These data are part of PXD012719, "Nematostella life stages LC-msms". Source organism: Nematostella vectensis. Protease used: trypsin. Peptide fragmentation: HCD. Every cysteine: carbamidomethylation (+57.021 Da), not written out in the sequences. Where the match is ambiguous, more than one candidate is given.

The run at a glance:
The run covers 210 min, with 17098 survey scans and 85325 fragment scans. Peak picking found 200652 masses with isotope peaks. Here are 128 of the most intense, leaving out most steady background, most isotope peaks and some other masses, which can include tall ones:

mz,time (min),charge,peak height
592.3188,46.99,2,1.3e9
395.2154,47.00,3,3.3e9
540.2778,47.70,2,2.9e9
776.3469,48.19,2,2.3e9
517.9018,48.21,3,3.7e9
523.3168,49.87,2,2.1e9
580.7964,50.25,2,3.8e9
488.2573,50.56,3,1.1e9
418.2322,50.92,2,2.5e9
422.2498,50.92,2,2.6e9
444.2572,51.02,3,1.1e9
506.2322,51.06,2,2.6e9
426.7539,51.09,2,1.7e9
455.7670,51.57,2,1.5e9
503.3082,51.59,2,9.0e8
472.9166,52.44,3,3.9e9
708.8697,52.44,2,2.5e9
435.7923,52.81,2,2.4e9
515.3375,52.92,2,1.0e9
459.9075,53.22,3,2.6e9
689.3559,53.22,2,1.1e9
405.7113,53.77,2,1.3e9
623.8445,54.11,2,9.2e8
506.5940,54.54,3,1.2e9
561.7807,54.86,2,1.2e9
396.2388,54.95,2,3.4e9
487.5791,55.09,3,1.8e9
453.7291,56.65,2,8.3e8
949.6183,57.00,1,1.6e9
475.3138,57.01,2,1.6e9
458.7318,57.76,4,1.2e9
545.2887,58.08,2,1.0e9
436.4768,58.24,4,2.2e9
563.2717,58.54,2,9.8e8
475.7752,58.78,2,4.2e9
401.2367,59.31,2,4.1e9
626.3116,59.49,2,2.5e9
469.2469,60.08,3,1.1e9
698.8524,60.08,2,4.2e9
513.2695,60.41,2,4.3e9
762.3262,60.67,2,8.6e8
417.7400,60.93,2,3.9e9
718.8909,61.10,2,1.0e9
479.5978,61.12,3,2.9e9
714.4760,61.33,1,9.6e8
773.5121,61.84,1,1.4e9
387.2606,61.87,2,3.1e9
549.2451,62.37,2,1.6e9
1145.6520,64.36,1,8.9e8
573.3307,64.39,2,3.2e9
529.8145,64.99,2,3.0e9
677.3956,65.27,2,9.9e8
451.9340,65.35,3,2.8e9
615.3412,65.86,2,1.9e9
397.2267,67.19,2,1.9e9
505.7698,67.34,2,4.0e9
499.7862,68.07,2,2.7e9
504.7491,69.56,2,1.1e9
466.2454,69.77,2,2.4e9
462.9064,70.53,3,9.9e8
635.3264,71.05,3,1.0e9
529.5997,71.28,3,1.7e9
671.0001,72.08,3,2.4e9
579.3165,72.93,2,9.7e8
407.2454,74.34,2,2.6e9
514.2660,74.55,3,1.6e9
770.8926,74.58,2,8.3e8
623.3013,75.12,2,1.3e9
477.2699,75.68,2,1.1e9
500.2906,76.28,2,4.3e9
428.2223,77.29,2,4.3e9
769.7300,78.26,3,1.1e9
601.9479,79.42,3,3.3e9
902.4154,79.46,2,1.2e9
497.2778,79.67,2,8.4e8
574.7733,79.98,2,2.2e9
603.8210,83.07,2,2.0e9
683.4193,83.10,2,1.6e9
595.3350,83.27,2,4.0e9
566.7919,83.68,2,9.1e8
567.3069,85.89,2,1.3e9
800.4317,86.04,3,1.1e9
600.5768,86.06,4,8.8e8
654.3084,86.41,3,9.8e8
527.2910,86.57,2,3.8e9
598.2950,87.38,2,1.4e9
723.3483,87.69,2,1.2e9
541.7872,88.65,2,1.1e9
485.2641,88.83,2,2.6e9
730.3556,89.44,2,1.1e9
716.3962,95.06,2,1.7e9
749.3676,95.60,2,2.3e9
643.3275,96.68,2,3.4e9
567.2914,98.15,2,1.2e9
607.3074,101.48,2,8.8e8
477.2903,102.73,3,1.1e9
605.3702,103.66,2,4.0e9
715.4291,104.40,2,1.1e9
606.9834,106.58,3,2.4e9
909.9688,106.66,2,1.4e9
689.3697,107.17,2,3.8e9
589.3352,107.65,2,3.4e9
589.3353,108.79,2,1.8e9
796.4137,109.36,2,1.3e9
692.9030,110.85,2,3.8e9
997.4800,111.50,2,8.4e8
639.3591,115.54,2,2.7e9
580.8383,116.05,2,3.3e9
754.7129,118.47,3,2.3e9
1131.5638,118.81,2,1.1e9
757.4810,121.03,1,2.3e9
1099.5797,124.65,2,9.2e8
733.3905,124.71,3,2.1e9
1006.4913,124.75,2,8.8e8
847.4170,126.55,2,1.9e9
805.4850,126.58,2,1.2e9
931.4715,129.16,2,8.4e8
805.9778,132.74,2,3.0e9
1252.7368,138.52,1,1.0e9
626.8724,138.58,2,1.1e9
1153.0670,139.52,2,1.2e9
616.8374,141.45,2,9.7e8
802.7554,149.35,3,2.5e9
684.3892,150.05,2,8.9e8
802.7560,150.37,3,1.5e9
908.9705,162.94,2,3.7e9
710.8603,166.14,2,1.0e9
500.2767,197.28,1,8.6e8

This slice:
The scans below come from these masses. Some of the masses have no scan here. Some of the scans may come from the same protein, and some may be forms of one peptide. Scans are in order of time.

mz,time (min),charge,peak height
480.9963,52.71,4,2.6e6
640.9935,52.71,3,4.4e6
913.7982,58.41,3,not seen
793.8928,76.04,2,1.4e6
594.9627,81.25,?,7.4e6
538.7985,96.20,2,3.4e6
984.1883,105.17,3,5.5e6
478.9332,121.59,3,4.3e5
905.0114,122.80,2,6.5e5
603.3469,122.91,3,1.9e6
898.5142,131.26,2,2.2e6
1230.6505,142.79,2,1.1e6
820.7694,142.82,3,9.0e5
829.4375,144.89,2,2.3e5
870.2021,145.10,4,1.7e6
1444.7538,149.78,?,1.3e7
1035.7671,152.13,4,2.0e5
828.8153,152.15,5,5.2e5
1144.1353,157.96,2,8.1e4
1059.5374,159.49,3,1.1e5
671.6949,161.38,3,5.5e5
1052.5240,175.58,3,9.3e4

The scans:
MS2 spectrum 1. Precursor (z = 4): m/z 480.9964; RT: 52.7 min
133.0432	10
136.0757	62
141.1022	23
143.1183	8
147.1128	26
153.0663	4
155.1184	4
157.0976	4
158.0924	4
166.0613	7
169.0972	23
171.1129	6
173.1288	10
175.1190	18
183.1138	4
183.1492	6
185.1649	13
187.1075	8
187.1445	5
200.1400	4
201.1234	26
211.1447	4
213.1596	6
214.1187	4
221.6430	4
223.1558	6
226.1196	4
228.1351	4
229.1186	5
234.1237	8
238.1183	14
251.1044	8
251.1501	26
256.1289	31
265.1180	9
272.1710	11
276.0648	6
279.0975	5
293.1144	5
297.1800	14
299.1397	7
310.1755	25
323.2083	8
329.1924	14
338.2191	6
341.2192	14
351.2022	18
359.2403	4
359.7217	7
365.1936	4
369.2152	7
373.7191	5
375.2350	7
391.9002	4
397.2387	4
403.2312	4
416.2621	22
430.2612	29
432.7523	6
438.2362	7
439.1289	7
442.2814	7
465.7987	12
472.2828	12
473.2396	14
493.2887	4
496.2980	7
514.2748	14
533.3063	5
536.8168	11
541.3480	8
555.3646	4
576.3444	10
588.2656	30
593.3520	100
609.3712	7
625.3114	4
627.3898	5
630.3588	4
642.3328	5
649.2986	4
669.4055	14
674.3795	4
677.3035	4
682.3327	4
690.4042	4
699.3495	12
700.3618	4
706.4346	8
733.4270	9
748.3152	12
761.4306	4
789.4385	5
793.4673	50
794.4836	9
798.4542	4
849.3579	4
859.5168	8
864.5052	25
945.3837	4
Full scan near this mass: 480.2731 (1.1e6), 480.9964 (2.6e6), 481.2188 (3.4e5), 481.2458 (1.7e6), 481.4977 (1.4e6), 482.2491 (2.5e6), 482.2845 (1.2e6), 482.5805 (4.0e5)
Peak identities: 147.1128 = y(1) +K; 310.1755 = y(2) +Y; 473.2396 = y(3) +Y; 588.2656 = y(4) +D; 251.1501 = b(2) +LH; 365.1936 = b(3) +N; 493.2887 = b(4) +K; 859.5168 = b(8); 430.2612 = b(8)^2; 536.8168 = b(10)^2 +VN; 391.9002 = b(11)^3 +T; 945.3837 = y(7)-H2O; 223.1558 = a(2); 439.1289 = internal CDY; 133.0432 = imm(C(cam)); 136.0757 = imm(Y)
Suggested sequence: LHNKPIGVVNTCDYYK
Probability correct: 0.99
Alternatives: none
Protein: Cytokinin riboside 5'-monophosphate phosphoribohydrolase (NEMVEDRAFT_v1g240809, A7RUM8)

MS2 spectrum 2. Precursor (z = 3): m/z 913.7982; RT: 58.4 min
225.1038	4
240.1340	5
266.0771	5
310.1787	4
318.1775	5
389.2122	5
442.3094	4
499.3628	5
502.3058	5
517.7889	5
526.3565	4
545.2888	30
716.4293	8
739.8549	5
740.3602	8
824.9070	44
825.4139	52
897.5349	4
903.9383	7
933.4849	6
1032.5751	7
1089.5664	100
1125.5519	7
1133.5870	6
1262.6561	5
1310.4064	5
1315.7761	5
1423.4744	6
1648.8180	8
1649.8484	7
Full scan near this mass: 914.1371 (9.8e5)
Peak identities: no assignments
Suggested sequence: no confident match

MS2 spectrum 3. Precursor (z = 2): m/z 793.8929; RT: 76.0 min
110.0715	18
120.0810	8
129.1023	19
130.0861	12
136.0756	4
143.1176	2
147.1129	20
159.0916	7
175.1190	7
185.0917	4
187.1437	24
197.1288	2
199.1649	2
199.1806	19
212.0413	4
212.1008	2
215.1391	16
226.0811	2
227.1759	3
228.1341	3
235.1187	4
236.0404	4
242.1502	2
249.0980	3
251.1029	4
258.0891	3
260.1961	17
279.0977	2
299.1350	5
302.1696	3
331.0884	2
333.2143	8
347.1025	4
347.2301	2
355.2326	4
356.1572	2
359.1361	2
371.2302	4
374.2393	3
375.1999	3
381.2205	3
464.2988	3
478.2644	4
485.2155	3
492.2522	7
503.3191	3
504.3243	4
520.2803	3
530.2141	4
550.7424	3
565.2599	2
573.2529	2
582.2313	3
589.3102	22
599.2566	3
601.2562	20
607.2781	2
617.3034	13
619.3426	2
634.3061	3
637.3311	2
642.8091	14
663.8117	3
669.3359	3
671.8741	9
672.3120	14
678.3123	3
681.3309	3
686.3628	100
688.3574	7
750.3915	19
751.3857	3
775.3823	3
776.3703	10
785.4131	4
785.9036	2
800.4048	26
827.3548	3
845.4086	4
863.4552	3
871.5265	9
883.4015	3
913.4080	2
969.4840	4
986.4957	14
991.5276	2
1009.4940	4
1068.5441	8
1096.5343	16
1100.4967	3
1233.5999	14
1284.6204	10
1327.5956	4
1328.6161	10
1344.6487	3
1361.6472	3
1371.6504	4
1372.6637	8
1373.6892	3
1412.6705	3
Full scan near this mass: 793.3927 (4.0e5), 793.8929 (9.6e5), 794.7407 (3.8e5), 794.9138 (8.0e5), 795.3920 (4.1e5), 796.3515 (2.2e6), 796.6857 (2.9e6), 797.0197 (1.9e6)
Peak identities: 175.1190 = y(1) +R; 492.2522 = y(4) +PGY; 589.3102 = y(5) +P; 686.3628 = y(6) +P; 800.4048 = y(7) +N; 1284.6204 = y(11); 642.8091 = y(11)^2; 1371.6504 = y(12) +S; 215.1391 = b(2) +TL; 302.1696 = b(3) +S; 669.3359 = y(6)-NH3; 197.1288 = b(2)-H2O; 883.4015 = b(8)-NH3; 187.1437 = a(2); 299.1350 = internal PSN; 485.2155 = internal PSNW; 599.2566 = internal PSNWN; 136.0756 = imm(Y); 159.0916 = imm(W); 1372.6637 = y(12) iso1
Suggested sequence: TLSPSNWNPPPGYR with an M+1 precursor
Probability correct: 0.99
Alternatives: none
Protein: Clu domain-containing protein (NEMVEDRAFT_v1g60050, A7RFD0)

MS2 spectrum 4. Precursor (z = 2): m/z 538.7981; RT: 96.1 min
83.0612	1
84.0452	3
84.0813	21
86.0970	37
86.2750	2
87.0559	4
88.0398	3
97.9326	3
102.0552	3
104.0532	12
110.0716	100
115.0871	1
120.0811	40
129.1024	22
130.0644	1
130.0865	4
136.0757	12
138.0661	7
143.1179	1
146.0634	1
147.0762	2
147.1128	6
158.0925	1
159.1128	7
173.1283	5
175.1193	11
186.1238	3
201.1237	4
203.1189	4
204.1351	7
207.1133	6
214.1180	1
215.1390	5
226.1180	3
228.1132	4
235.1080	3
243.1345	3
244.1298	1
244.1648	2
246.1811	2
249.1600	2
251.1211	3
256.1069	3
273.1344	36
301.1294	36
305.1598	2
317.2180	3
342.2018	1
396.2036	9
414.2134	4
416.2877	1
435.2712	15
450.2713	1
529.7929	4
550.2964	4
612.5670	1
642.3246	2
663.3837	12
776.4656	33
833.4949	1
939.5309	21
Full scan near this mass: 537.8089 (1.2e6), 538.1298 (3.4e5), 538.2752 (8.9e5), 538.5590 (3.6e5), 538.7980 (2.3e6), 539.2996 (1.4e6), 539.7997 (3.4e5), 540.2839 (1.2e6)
Peak identities: 175.1193 = y(1) +R; 435.2712 = y(3) +LF; 550.2964 = y(4) +D; 663.3837 = y(5) +L; 776.4656 = y(6) +I; 939.5309 = y(7) +Y; 301.1294 = b(2) +HY; 414.2134 = b(3) +I; 642.3246 = b(5) +LD; 158.0925 = y(1)-NH3; 305.1598 = y(2)-NH3; 396.2036 = b(3)-H2O; 273.1344 = a(2); 529.7929 = p-H2O^2; 342.2018 = internal ILD; 86.0970 = imm(L/I); 88.0398 = imm(D); 110.0716 = imm(H); 120.0811 = imm(F); 136.0757 = imm(Y)
Suggested sequence: HYILDLFR
Probability correct: 0.99
Alternatives: none
Protein: Clu domain-containing protein (NEMVEDRAFT_v1g60050, A7RFD0)

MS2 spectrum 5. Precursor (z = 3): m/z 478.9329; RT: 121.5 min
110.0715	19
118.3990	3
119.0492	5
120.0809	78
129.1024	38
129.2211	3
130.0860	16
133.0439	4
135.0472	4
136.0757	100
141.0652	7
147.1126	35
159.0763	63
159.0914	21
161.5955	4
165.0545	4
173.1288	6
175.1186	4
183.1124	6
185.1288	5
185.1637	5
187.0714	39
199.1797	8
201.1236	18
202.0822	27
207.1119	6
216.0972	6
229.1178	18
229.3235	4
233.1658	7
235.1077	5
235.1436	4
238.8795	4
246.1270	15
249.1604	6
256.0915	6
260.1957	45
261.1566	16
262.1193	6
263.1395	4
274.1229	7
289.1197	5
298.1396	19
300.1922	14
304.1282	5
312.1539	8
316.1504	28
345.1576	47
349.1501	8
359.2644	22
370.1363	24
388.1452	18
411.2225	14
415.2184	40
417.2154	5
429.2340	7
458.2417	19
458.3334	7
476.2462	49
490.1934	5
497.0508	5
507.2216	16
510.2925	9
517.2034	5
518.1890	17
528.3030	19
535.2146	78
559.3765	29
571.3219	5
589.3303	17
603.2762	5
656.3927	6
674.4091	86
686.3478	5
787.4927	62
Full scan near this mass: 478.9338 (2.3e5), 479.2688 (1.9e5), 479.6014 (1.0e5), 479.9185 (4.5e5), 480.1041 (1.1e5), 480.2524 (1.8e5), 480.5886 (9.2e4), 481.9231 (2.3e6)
Peak identities: 147.1126 = y(1) +K; 260.1957 = y(2) +I; 359.2644 = y(3) +V; 458.3334 = y(4) +V; 559.3765 = y(5) +T; 674.4091 = y(6) +D; 787.4927 = y(7) +I; 187.0714 = b(2) +DA; 388.1452 = b(4) +SN; 535.2146 = b(5) +F; 129.1024 = y(1)-H2O; 130.0860 = y(1)-NH3; 656.3927 = y(6)-H2O; 256.0915 = b(3)-H2O; 370.1363 = b(4)-H2O; 517.2034 = b(5)-H2O; 518.1890 = b(5)-NH3; 159.0763 = a(2); 507.2216 = a(5); 173.1288 = internal TV-CO; 183.1124 = internal TV-H2O; 201.1236 = internal TV; 202.0822 = internal SN; 229.1178 = internal ID; 262.1193 = internal NF; 298.1396 = internal DTV-H2O; 300.1922 = internal TVV; 316.1504 = internal DTV; 349.1501 = internal SNF; 415.2184 = internal DTVV; 429.2340 = internal IDTV; 120.0809 = imm(F)
Suggested sequence: DASNFLIDTVVIK
Probability correct: 0.99
Alternatives: none
Protein: Clu domain-containing protein (NEMVEDRAFT_v1g60050, A7RFD0)

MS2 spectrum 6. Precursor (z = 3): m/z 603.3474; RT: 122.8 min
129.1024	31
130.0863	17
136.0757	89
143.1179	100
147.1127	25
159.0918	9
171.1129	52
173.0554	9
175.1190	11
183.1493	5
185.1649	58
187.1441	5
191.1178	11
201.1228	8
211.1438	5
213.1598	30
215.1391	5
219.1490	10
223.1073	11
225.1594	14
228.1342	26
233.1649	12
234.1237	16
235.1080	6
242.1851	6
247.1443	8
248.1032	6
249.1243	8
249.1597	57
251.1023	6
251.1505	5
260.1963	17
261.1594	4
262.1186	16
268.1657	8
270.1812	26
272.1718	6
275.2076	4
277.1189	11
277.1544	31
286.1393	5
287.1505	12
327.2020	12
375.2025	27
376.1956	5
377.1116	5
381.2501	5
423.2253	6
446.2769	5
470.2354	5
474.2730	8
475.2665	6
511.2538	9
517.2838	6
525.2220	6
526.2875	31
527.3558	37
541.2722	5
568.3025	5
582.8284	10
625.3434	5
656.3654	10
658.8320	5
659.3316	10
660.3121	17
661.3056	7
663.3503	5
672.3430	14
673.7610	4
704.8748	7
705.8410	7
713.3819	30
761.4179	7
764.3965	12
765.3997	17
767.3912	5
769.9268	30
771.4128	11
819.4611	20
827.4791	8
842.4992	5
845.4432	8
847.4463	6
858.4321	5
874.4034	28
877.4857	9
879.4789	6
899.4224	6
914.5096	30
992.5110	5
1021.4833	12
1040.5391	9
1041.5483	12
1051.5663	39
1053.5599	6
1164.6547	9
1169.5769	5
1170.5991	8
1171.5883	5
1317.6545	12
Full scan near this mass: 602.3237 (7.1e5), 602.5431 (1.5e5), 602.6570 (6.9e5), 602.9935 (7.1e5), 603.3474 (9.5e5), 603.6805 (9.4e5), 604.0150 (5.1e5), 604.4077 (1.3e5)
Peak identities: 147.1127 = y(1) +K; 260.1963 = y(2) +L; 187.1441 = y(3)^2 +L; 527.3558 = y(5) +PG; 827.4791 = y(7) +NW; 914.5096 = y(8) +S; 1051.5663 = y(9) +H; 526.2875 = y(9)^2; 1164.6547 = y(10) +I; 582.8284 = y(10)^2; 656.3654 = y(11)^2 +F; 713.3819 = y(12)^2 +N; 769.9268 = y(13)^2 +I; 819.4611 = y(14)^2 +V; 171.1129 = b(2) +GL; 270.1812 = b(3) +V; 129.1024 = y(1)-H2O; 130.0863 = y(1)-NH3; 517.2838 = y(9)-H2O^2; 704.8748 = y(12)-NH3^2; 761.4179 = y(13)-NH3^2; 877.4857 = b(8)-NH3; 143.1179 = a(2); 242.1851 = a(3); 268.1657 = internal PGL; 327.2020 = internal VIN; 375.2025 = internal INF; 381.2501 = internal PGLL; 474.2730 = internal VINF; 525.2220 = internal HSNW; 159.0918 = imm(W)
Suggested sequence: GLVINFIHSNWPGLLK
Probability correct: 0.99
Alternatives: none
Protein: DNA topoisomerase (ATP-hydrolyzing) (NEMVEDRAFT_v1g94213, A7RUU4)

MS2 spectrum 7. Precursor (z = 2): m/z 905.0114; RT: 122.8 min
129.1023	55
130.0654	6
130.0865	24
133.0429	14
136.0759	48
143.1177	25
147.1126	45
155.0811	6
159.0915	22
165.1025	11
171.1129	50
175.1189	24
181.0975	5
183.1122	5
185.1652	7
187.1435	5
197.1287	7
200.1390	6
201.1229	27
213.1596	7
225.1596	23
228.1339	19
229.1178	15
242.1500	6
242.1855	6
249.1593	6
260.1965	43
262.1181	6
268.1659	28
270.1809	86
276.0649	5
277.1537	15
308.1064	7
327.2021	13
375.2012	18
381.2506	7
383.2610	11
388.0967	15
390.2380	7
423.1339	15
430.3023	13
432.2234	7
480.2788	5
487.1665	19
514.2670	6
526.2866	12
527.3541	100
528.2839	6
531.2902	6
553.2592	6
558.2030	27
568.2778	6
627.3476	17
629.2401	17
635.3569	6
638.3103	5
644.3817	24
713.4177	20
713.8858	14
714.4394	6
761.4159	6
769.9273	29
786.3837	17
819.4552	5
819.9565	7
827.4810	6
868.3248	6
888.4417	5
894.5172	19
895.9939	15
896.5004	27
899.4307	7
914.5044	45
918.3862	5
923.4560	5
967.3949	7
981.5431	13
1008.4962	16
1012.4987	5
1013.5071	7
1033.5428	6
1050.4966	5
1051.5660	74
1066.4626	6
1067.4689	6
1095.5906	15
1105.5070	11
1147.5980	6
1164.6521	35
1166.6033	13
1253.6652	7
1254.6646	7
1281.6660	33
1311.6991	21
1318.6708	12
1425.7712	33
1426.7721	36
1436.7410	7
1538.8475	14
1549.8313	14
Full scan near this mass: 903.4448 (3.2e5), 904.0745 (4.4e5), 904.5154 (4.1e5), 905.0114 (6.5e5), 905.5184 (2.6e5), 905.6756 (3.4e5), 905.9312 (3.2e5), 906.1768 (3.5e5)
Peak identities: 147.1126 = y(1) +K; 260.1965 = y(2) +L; 430.3023 = y(4) +GL; 527.3541 = y(5) +P; 827.4810 = y(7) +NW; 914.5044 = y(8) +S; 1051.5660 = y(9) +H; 526.2866 = y(9)^2; 1164.6521 = y(10) +I; 1425.7712 = y(12) +NF; 1538.8475 = y(13) +I; 769.9273 = y(13)^2; 819.4552 = y(14)^2 +V; 171.1129 = b(2) +GL; 270.1809 = b(3) +V; 383.2610 = b(4) +I; 644.3817 = b(6) +NF; 894.5172 = b(8) +IH; 981.5431 = b(9) +S; 1095.5906 = b(10) +N; 1281.6660 = b(11) +W; 129.1023 = y(1)-H2O; 130.0865 = y(1)-NH3; 896.5004 = y(8)-H2O; 761.4159 = y(13)-NH3^2; 480.2788 = b(5)-NH3; 627.3476 = b(6)-NH3; 143.1177 = a(2); 242.1855 = a(3); 895.9939 = p-NH3^2; 155.0811 = internal PG; 185.1652 = internal LV-CO; 200.1390 = internal IN-CO; 213.1596 = internal LV; 228.1339 = internal IN; 262.1181 = internal NF; 268.1659 = internal PGL; 327.2021 = internal VIN; 375.2012 = internal INF; 381.2506 = internal PGLL; 159.0915 = imm(W); 819.9565 = y(14)^2 iso1; 1426.7721 = y(12) iso1
Suggested sequence: GLVINFIHSNWPGLLK with an M+1 precursor
Probability correct: 0.99
Alternatives: none
Protein: DNA topoisomerase (ATP-hydrolyzing) (NEMVEDRAFT_v1g94213, A7RUU4)

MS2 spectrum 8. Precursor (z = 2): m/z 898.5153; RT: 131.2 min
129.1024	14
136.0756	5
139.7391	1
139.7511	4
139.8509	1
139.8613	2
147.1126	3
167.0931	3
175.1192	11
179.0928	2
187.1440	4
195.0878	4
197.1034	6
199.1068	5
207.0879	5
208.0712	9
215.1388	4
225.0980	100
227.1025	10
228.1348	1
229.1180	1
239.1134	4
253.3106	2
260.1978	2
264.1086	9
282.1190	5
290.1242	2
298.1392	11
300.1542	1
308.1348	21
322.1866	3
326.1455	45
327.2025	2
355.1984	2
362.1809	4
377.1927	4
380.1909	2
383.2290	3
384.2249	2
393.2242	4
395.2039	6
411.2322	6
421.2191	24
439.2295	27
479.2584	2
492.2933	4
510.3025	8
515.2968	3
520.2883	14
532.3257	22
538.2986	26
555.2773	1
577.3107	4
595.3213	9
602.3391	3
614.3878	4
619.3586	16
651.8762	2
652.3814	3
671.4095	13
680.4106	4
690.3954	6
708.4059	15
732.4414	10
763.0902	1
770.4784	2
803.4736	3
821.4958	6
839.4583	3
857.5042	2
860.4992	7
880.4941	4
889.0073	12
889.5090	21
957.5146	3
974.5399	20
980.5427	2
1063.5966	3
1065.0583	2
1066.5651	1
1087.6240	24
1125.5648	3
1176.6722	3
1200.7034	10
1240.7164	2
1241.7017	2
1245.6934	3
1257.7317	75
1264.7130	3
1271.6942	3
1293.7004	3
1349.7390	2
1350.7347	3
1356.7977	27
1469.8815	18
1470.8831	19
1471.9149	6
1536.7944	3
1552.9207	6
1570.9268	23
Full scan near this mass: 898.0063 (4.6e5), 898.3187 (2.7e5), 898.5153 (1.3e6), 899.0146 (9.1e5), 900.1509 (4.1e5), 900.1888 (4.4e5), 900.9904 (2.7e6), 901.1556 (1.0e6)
Peak identities: 175.1192 = y(1) +R; 322.1866 = y(2) +F; 532.3257 = y(4) +PL; 619.3586 = y(5) +S; 732.4414 = y(6) +L; 860.4992 = y(7) +Q; 974.5399 = y(8) +N; 1087.6240 = y(9) +L; 1200.7034 = y(10) +L; 1257.7317 = y(11) +G; 1356.7977 = y(12) +V; 1469.8815 = y(13) +L; 1570.9268 = y(14) +T; 225.0980 = b(2) +SH; 326.1455 = b(3) +T; 439.2295 = b(4) +L; 538.2986 = b(5) +V; 595.3213 = b(6) +G; 708.4059 = b(7) +L; 821.4958 = b(8) +L; 1063.5966 = b(10) +NQ; 1176.6722 = b(11) +L; 515.2968 = y(4)-NH3; 957.5146 = y(8)-NH3; 479.2584 = y(8)-NH3^2; 1240.7164 = y(11)-NH3; 1552.9207 = y(14)-H2O; 207.0879 = b(2)-H2O; 308.1348 = b(3)-H2O; 421.2191 = b(4)-H2O; 520.2883 = b(5)-H2O; 577.3107 = b(6)-H2O; 690.3954 = b(7)-H2O; 803.4736 = b(8)-H2O; 1245.6934 = b(12)-H2O; 197.1034 = a(2); 411.2322 = a(4); 510.3025 = a(5); 680.4106 = a(7); 889.0073 = p-H2O^2; 889.5090 = p-NH3^2; 187.1440 = internal TL-CO; 215.1388 = internal TL; 228.1348 = internal LN; 239.1134 = internal HT; 1470.8831 = y(13) iso1
Suggested sequence: SHTLVGLLNQLSPLFR with an M+1 precursor
Probability correct: 0.99
Alternatives: none
Protein: Clu domain-containing protein (NEMVEDRAFT_v1g60050, A7RFD0)

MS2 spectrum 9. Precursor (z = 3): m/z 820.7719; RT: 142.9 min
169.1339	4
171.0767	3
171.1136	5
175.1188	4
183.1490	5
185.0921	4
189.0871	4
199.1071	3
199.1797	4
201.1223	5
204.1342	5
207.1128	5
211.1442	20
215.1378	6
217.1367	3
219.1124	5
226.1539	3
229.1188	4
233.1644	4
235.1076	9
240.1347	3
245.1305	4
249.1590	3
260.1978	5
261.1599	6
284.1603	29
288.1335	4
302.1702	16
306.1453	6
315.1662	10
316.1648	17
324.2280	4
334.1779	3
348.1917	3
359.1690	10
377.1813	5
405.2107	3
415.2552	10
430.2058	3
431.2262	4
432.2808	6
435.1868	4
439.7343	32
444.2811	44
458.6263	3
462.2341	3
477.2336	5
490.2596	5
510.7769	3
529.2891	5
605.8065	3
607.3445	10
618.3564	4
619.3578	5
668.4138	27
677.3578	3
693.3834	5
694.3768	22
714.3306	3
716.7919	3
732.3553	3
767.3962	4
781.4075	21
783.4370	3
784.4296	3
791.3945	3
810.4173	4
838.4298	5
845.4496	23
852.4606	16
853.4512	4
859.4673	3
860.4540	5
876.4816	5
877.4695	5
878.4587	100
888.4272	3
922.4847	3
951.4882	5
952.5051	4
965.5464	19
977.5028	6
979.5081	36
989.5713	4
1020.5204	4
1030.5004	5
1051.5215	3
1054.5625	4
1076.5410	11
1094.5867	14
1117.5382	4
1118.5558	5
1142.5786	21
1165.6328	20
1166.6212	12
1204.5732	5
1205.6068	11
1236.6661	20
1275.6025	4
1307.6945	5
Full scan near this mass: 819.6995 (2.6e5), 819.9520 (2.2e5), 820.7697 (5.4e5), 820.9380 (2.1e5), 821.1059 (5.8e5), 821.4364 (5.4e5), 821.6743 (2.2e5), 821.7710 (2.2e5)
Peak identities: 260.1978 = y(2) +IK; 444.2811 = y(4) +PS; 607.3445 = y(5) +Y; 694.3768 = y(6) +S; 781.4075 = y(7) +S; 878.4587 = y(8) +P; 439.7343 = y(8)^2; 979.5081 = y(9) +T; 490.2596 = y(9)^2; 1142.5786 = y(10) +Y; 189.0871 = b(2) +ST; 302.1702 = b(3) +L; 415.2552 = b(4) +L; 876.4816 = b(8); 989.5713 = b(9) +L; 860.4540 = y(8)-H2O; 171.0767 = b(2)-H2O; 284.1603 = b(3)-H2O; 171.1136 = internal TP-CO; 185.0921 = internal PS; 199.1071 = internal TP; 201.1223 = internal SL; 215.1378 = internal TL; 229.1188 = internal DL; 233.1644 = internal LF-CO; 261.1599 = internal LF; 315.1662 = internal LNS; 348.1917 = internal SLF; 435.1868 = internal PSSY; 462.2341 = internal NSLF; 477.2336 = internal FLTD
Suggested sequence: STLLNSLFLTDLYTPSSYPSIK
Probability correct: 0.99
Alternatives: none
Protein: Septin (NEMVEDRAFT_v1g172695, A7SP25)

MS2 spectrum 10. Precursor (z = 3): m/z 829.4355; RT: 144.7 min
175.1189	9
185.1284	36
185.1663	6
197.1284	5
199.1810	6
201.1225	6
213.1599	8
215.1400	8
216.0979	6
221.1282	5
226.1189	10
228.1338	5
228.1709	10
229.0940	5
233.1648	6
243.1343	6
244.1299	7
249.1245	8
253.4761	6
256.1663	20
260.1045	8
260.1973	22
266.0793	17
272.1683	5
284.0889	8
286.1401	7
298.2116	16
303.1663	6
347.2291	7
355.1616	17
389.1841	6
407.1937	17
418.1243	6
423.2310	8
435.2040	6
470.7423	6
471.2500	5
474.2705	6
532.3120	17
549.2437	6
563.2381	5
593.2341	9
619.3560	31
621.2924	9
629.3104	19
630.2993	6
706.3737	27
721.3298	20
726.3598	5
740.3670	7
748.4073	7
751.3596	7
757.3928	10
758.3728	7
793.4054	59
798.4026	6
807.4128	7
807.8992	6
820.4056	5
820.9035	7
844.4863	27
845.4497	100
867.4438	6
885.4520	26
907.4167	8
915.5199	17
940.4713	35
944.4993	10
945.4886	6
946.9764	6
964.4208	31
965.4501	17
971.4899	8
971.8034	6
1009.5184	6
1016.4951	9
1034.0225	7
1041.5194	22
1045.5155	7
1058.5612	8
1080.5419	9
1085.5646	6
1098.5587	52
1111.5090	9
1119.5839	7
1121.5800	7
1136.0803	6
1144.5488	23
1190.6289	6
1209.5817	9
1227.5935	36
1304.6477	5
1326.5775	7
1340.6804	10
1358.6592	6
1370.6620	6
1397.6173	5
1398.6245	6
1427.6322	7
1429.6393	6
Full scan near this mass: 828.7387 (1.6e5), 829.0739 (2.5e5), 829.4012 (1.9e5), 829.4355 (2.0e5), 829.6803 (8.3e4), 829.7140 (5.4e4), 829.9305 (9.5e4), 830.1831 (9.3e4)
Peak identities: no assignments
Suggested sequence: no confident match

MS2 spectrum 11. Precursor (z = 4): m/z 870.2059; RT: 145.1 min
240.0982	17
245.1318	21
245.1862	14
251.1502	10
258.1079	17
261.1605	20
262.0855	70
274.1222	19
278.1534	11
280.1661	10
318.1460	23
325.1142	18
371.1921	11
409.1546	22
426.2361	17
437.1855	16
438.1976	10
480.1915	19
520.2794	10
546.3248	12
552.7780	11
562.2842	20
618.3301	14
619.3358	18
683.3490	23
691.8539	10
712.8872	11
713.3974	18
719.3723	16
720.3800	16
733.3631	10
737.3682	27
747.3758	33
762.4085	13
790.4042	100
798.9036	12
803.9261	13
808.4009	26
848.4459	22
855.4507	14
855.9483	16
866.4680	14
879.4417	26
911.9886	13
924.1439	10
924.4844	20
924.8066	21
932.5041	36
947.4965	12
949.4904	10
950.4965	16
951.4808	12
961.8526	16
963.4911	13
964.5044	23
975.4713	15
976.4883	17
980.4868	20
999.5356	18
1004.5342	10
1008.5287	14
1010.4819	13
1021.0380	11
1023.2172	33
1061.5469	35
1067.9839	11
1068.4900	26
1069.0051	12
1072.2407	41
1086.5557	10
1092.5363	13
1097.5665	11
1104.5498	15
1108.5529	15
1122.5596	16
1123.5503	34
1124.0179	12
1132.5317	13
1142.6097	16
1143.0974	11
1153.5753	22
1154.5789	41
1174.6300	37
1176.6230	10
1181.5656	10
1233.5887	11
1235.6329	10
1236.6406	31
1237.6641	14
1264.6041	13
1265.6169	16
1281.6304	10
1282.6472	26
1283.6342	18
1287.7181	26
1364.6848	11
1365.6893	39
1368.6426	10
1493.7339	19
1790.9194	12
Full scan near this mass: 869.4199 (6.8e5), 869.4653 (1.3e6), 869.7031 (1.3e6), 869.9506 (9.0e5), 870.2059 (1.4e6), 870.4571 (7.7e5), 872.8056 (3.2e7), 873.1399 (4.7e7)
Peak identities: 546.3248 = y(5); 932.5041 = y(9); 1061.5469 = y(10) +E; 1174.6300 = y(11) +I; 1287.7181 = y(12) +L; 712.8872 = y(13)^2 +H; 924.1439 = y(25)^3; 999.5356 = y(27)^3 +LL; 1023.2172 = y(28)^3 +A; 1072.2407 = y(29)^3 +F; 262.0855 = b(2) +TC; 409.1546 = b(3) +F; 480.1915 = b(4) +A; 1092.5363 = b(10); 924.4844 = y(25)^3 iso1
Suggested sequence: TCFALLLDGTRLDDFAELHLIEGLTDNATIK with an M+2 precursor
Probability correct: 0.90
Alternatives: none
Protein: Clu domain-containing protein (NEMVEDRAFT_v1g60050, A7RFD0)

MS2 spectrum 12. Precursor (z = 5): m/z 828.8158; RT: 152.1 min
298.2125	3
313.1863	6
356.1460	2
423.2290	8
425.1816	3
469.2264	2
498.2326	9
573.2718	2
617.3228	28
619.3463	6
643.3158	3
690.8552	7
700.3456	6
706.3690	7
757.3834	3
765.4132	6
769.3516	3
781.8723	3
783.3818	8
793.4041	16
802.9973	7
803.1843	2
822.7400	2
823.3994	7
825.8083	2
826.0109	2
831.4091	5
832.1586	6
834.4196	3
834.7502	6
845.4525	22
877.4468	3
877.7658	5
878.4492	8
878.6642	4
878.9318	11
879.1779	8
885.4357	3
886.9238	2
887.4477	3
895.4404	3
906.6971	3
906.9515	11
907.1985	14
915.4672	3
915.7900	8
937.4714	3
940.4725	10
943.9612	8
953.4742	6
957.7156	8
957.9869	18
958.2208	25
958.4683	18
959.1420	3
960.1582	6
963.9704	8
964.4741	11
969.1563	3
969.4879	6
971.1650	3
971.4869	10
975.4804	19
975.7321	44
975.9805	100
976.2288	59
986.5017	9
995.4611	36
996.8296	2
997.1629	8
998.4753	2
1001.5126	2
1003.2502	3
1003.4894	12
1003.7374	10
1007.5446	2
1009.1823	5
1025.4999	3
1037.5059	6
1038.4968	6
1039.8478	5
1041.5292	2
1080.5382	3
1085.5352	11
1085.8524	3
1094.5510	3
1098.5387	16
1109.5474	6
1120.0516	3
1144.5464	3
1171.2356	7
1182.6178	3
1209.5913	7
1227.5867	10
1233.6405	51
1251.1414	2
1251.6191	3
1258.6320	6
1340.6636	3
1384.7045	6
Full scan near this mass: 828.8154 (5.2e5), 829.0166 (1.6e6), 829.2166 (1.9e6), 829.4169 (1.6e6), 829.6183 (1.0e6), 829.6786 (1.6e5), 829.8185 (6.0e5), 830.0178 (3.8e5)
Peak identities: 783.3818 = y(6); 995.4611 = y(8) +PD; 498.2326 = y(8)^2; 700.3456 = y(12)^2; 781.8723 = y(13)^2 +Y; 831.4091 = y(14)^2 +V; 895.4404 = y(15)^2 +Q; 963.9704 = y(16)^2 +H; 1037.5059 = y(17)^2 +F; 1251.1414 = y(21)^2; 834.4196 = y(21)^3; 877.4468 = y(22)^3 +E; 313.1863 = b(3) +LQA; 887.4477 = b(9); 1227.5867 = y(10)-H2O; 886.9238 = y(15)-NH3^2; 1085.5352 = y(18)-NH3^2; 834.7502 = y(21)^3 iso1; 964.4741 = y(16)^2 iso1
Suggested sequence: LQAGFLGEAHELMLESLNLFHQVYGPLHPDIATCYR
Probability correct: 0.90
Alternatives: none
Protein: Clu domain-containing protein (NEMVEDRAFT_v1g60050, A7RFD0)

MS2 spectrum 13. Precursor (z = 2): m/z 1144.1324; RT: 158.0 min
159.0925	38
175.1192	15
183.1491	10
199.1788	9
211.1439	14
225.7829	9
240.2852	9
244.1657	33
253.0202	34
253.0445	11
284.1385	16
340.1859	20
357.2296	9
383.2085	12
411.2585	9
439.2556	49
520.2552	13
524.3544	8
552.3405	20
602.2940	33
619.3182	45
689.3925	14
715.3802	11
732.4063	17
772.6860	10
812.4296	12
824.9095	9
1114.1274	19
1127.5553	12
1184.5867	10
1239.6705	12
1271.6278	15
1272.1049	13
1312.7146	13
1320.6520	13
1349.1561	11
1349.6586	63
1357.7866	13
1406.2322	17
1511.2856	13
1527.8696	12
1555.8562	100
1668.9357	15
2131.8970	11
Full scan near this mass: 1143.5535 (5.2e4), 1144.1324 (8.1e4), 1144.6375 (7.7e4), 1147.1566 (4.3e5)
Peak identities: 244.1657 = y(2) +PK; 1357.7866 = y(11); 1555.8562 = y(13) +PT; 1668.9357 = y(14) +I; 520.2552 = b(4); 619.3182 = b(5) +V; 732.4063 = b(6) +I; 340.1859 = internal PLE; 383.2085 = internal PWV; 411.2585 = internal VIPT; 439.2556 = internal PLEV; 552.3405 = internal PLEVI; 159.0925 = imm(W)
Suggested sequence: [Carbamyl]-HPLEVIPTPFQVFPWVIPK
Probability correct: 0.40
Alternatives: something unlisted 0.60
Protein: Clu domain-containing protein (NEMVEDRAFT_v1g60050, A7RFD0), if the peptide is right

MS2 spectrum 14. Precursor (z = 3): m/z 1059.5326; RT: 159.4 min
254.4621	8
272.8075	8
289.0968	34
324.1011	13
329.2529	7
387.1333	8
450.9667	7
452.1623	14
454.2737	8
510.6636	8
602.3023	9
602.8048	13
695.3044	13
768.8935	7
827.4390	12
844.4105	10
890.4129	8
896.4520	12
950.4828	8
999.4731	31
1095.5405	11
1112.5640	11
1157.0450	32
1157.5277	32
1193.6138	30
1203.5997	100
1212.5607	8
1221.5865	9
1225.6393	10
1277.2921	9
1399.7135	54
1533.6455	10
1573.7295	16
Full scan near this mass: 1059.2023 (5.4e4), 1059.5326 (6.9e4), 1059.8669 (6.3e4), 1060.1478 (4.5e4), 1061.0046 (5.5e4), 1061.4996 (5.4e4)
Peak identities: 1203.5997 = y(11); 602.3023 = y(11)^2; 1399.7135 = y(13) +PV; 844.4105 = y(15)^2 +CQ; 999.4731 = b(9); 1112.5640 = b(10) +L; 1225.6393 = b(11) +I; 1095.5405 = b(10)-NH3; 289.0968 = internal CQ; 324.1011 = internal YC; 452.1623 = internal YCQ; 602.8048 = y(11)^2 iso1
Suggested sequence: QNIAQELSDLIVYCQPVPFDIENLGNGK with an M+2 precursor
Probability correct: 0.60
Alternatives: something unlisted 0.40
Protein: Phosphoinositide phospholipase C (NEMVEDRAFT_v1g124290, A7SMY6), if the peptide is right

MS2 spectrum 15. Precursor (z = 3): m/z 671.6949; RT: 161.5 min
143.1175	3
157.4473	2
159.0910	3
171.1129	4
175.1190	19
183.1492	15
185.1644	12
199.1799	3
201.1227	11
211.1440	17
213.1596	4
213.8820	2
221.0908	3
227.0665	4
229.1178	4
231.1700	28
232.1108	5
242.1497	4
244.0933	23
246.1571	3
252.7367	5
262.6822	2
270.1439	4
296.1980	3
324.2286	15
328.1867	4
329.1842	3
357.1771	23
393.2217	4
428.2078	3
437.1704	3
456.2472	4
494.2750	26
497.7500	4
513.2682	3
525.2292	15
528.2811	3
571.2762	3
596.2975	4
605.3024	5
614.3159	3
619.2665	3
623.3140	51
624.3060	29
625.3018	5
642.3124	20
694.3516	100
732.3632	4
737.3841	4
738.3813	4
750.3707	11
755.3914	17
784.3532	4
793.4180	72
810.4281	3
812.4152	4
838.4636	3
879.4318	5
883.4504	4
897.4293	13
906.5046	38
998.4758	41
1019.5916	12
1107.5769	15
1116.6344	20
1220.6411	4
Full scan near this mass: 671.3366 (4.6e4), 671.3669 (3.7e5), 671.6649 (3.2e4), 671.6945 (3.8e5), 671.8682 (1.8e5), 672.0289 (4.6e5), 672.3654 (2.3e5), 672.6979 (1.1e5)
Peak identities: no assignments
Suggested sequence: unknown

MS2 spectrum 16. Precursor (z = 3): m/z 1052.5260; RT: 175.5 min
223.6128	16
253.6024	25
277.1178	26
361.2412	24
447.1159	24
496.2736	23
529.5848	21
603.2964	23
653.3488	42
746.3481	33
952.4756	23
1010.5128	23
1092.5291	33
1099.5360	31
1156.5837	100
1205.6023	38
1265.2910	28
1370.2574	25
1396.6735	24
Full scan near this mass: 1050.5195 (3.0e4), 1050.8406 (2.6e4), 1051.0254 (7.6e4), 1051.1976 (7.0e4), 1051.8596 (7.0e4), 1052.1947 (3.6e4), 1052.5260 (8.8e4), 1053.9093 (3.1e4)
Peak identities: 361.2412 = y(3) +LTK; 653.3488 = y(5) +YE; 1156.5837 = y(10); 746.3481 = b(6); 1092.5291 = b(9) +FAQ; 1205.6023 = b(10) +L; 277.1178 = internal EF
Suggested sequence: IFNNQEFAQLLSQSVNYGFEAVYELTK with an M+3 precursor
Probability correct: 0.55
Alternatives: something unlisted 0.45
Protein: Mothers against decapentaplegic homolog (NEMVEDRAFT_v1g228395, A7RNC1), if the peptide is right

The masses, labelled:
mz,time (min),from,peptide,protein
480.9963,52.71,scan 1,LHNKPIGVVNTCDYYK,Cytokinin riboside 5'-monophosphate phosphoribohydrolase (A7RUM8)
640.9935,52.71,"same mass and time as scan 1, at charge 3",LHNKPIGVVNTCDYYK,Cytokinin riboside 5'-monophosphate phosphoribohydrolase (A7RUM8)
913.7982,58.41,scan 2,unknown,-
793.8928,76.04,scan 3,TLSPSNWNPPPGYR with an M+1 precursor,Clu domain-containing protein (A7RFD0)
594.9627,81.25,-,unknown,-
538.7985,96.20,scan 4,HYILDLFR,Clu domain-containing protein (A7RFD0)
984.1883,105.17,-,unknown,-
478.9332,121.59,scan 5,DASNFLIDTVVIK,Clu domain-containing protein (A7RFD0)
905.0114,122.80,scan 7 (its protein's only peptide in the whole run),GLVINFIHSNWPGLLK with an M+1 precursor,DNA topoisomerase (ATP-hydrolyzing) (A7RUU4) (rests on one peptide)
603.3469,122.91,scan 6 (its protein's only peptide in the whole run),GLVINFIHSNWPGLLK,DNA topoisomerase (ATP-hydrolyzing) (A7RUU4) (rests on one peptide)
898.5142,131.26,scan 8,SHTLVGLLNQLSPLFR with an M+1 precursor,Clu domain-containing protein (A7RFD0)
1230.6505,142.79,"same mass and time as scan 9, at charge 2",STLLNSLFLTDLYTPSSYPSIK,Septin (A7SP25)
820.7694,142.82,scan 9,STLLNSLFLTDLYTPSSYPSIK,Septin (A7SP25)
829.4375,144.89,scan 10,unknown,-
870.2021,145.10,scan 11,TCFALLLDGTRLDDFAELHLIEGLTDNATIK with an M+2 precursor,Clu domain-containing protein (A7RFD0)
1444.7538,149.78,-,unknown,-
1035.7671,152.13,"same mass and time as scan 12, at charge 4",LQAGFLGEAHELMLESLNLFHQVYGPLHPDIATCYR,Clu domain-containing protein (A7RFD0)
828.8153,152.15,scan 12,LQAGFLGEAHELMLESLNLFHQVYGPLHPDIATCYR,Clu domain-containing protein (A7RFD0)
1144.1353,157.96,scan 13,[Carbamyl]-HPLEVIPTPFQVFPWVIPK (only a guess),"Clu domain-containing protein (A7RFD0), if the peptide is right"
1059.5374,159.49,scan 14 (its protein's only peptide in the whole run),QNIAQELSDLIVYCQPVPFDIENLGNGK with an M+2 precursor (uncertain),"Phosphoinositide phospholipase C (A7SMY6), if the peptide is right (rests on one peptide)"
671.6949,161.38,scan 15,unknown,-
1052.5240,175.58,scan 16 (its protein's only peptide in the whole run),IFNNQEFAQLLSQSVNYGFEAVYELTK with an M+3 precursor (uncertain),"Mothers against decapentaplegic homolog (A7RNC1), if the peptide is right (rests on one peptide)"

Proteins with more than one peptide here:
- Scans 3, 4, 5, 8, 11 and 12: 6 peptides of Clu domain-containing protein (NEMVEDRAFT_v1g60050, A7RFD0). These scans cover residues 26-56, 156-169, 218-233, 500-507, 677-689 and 909-944 of its 1128 residues. Scan 13 may belong here too.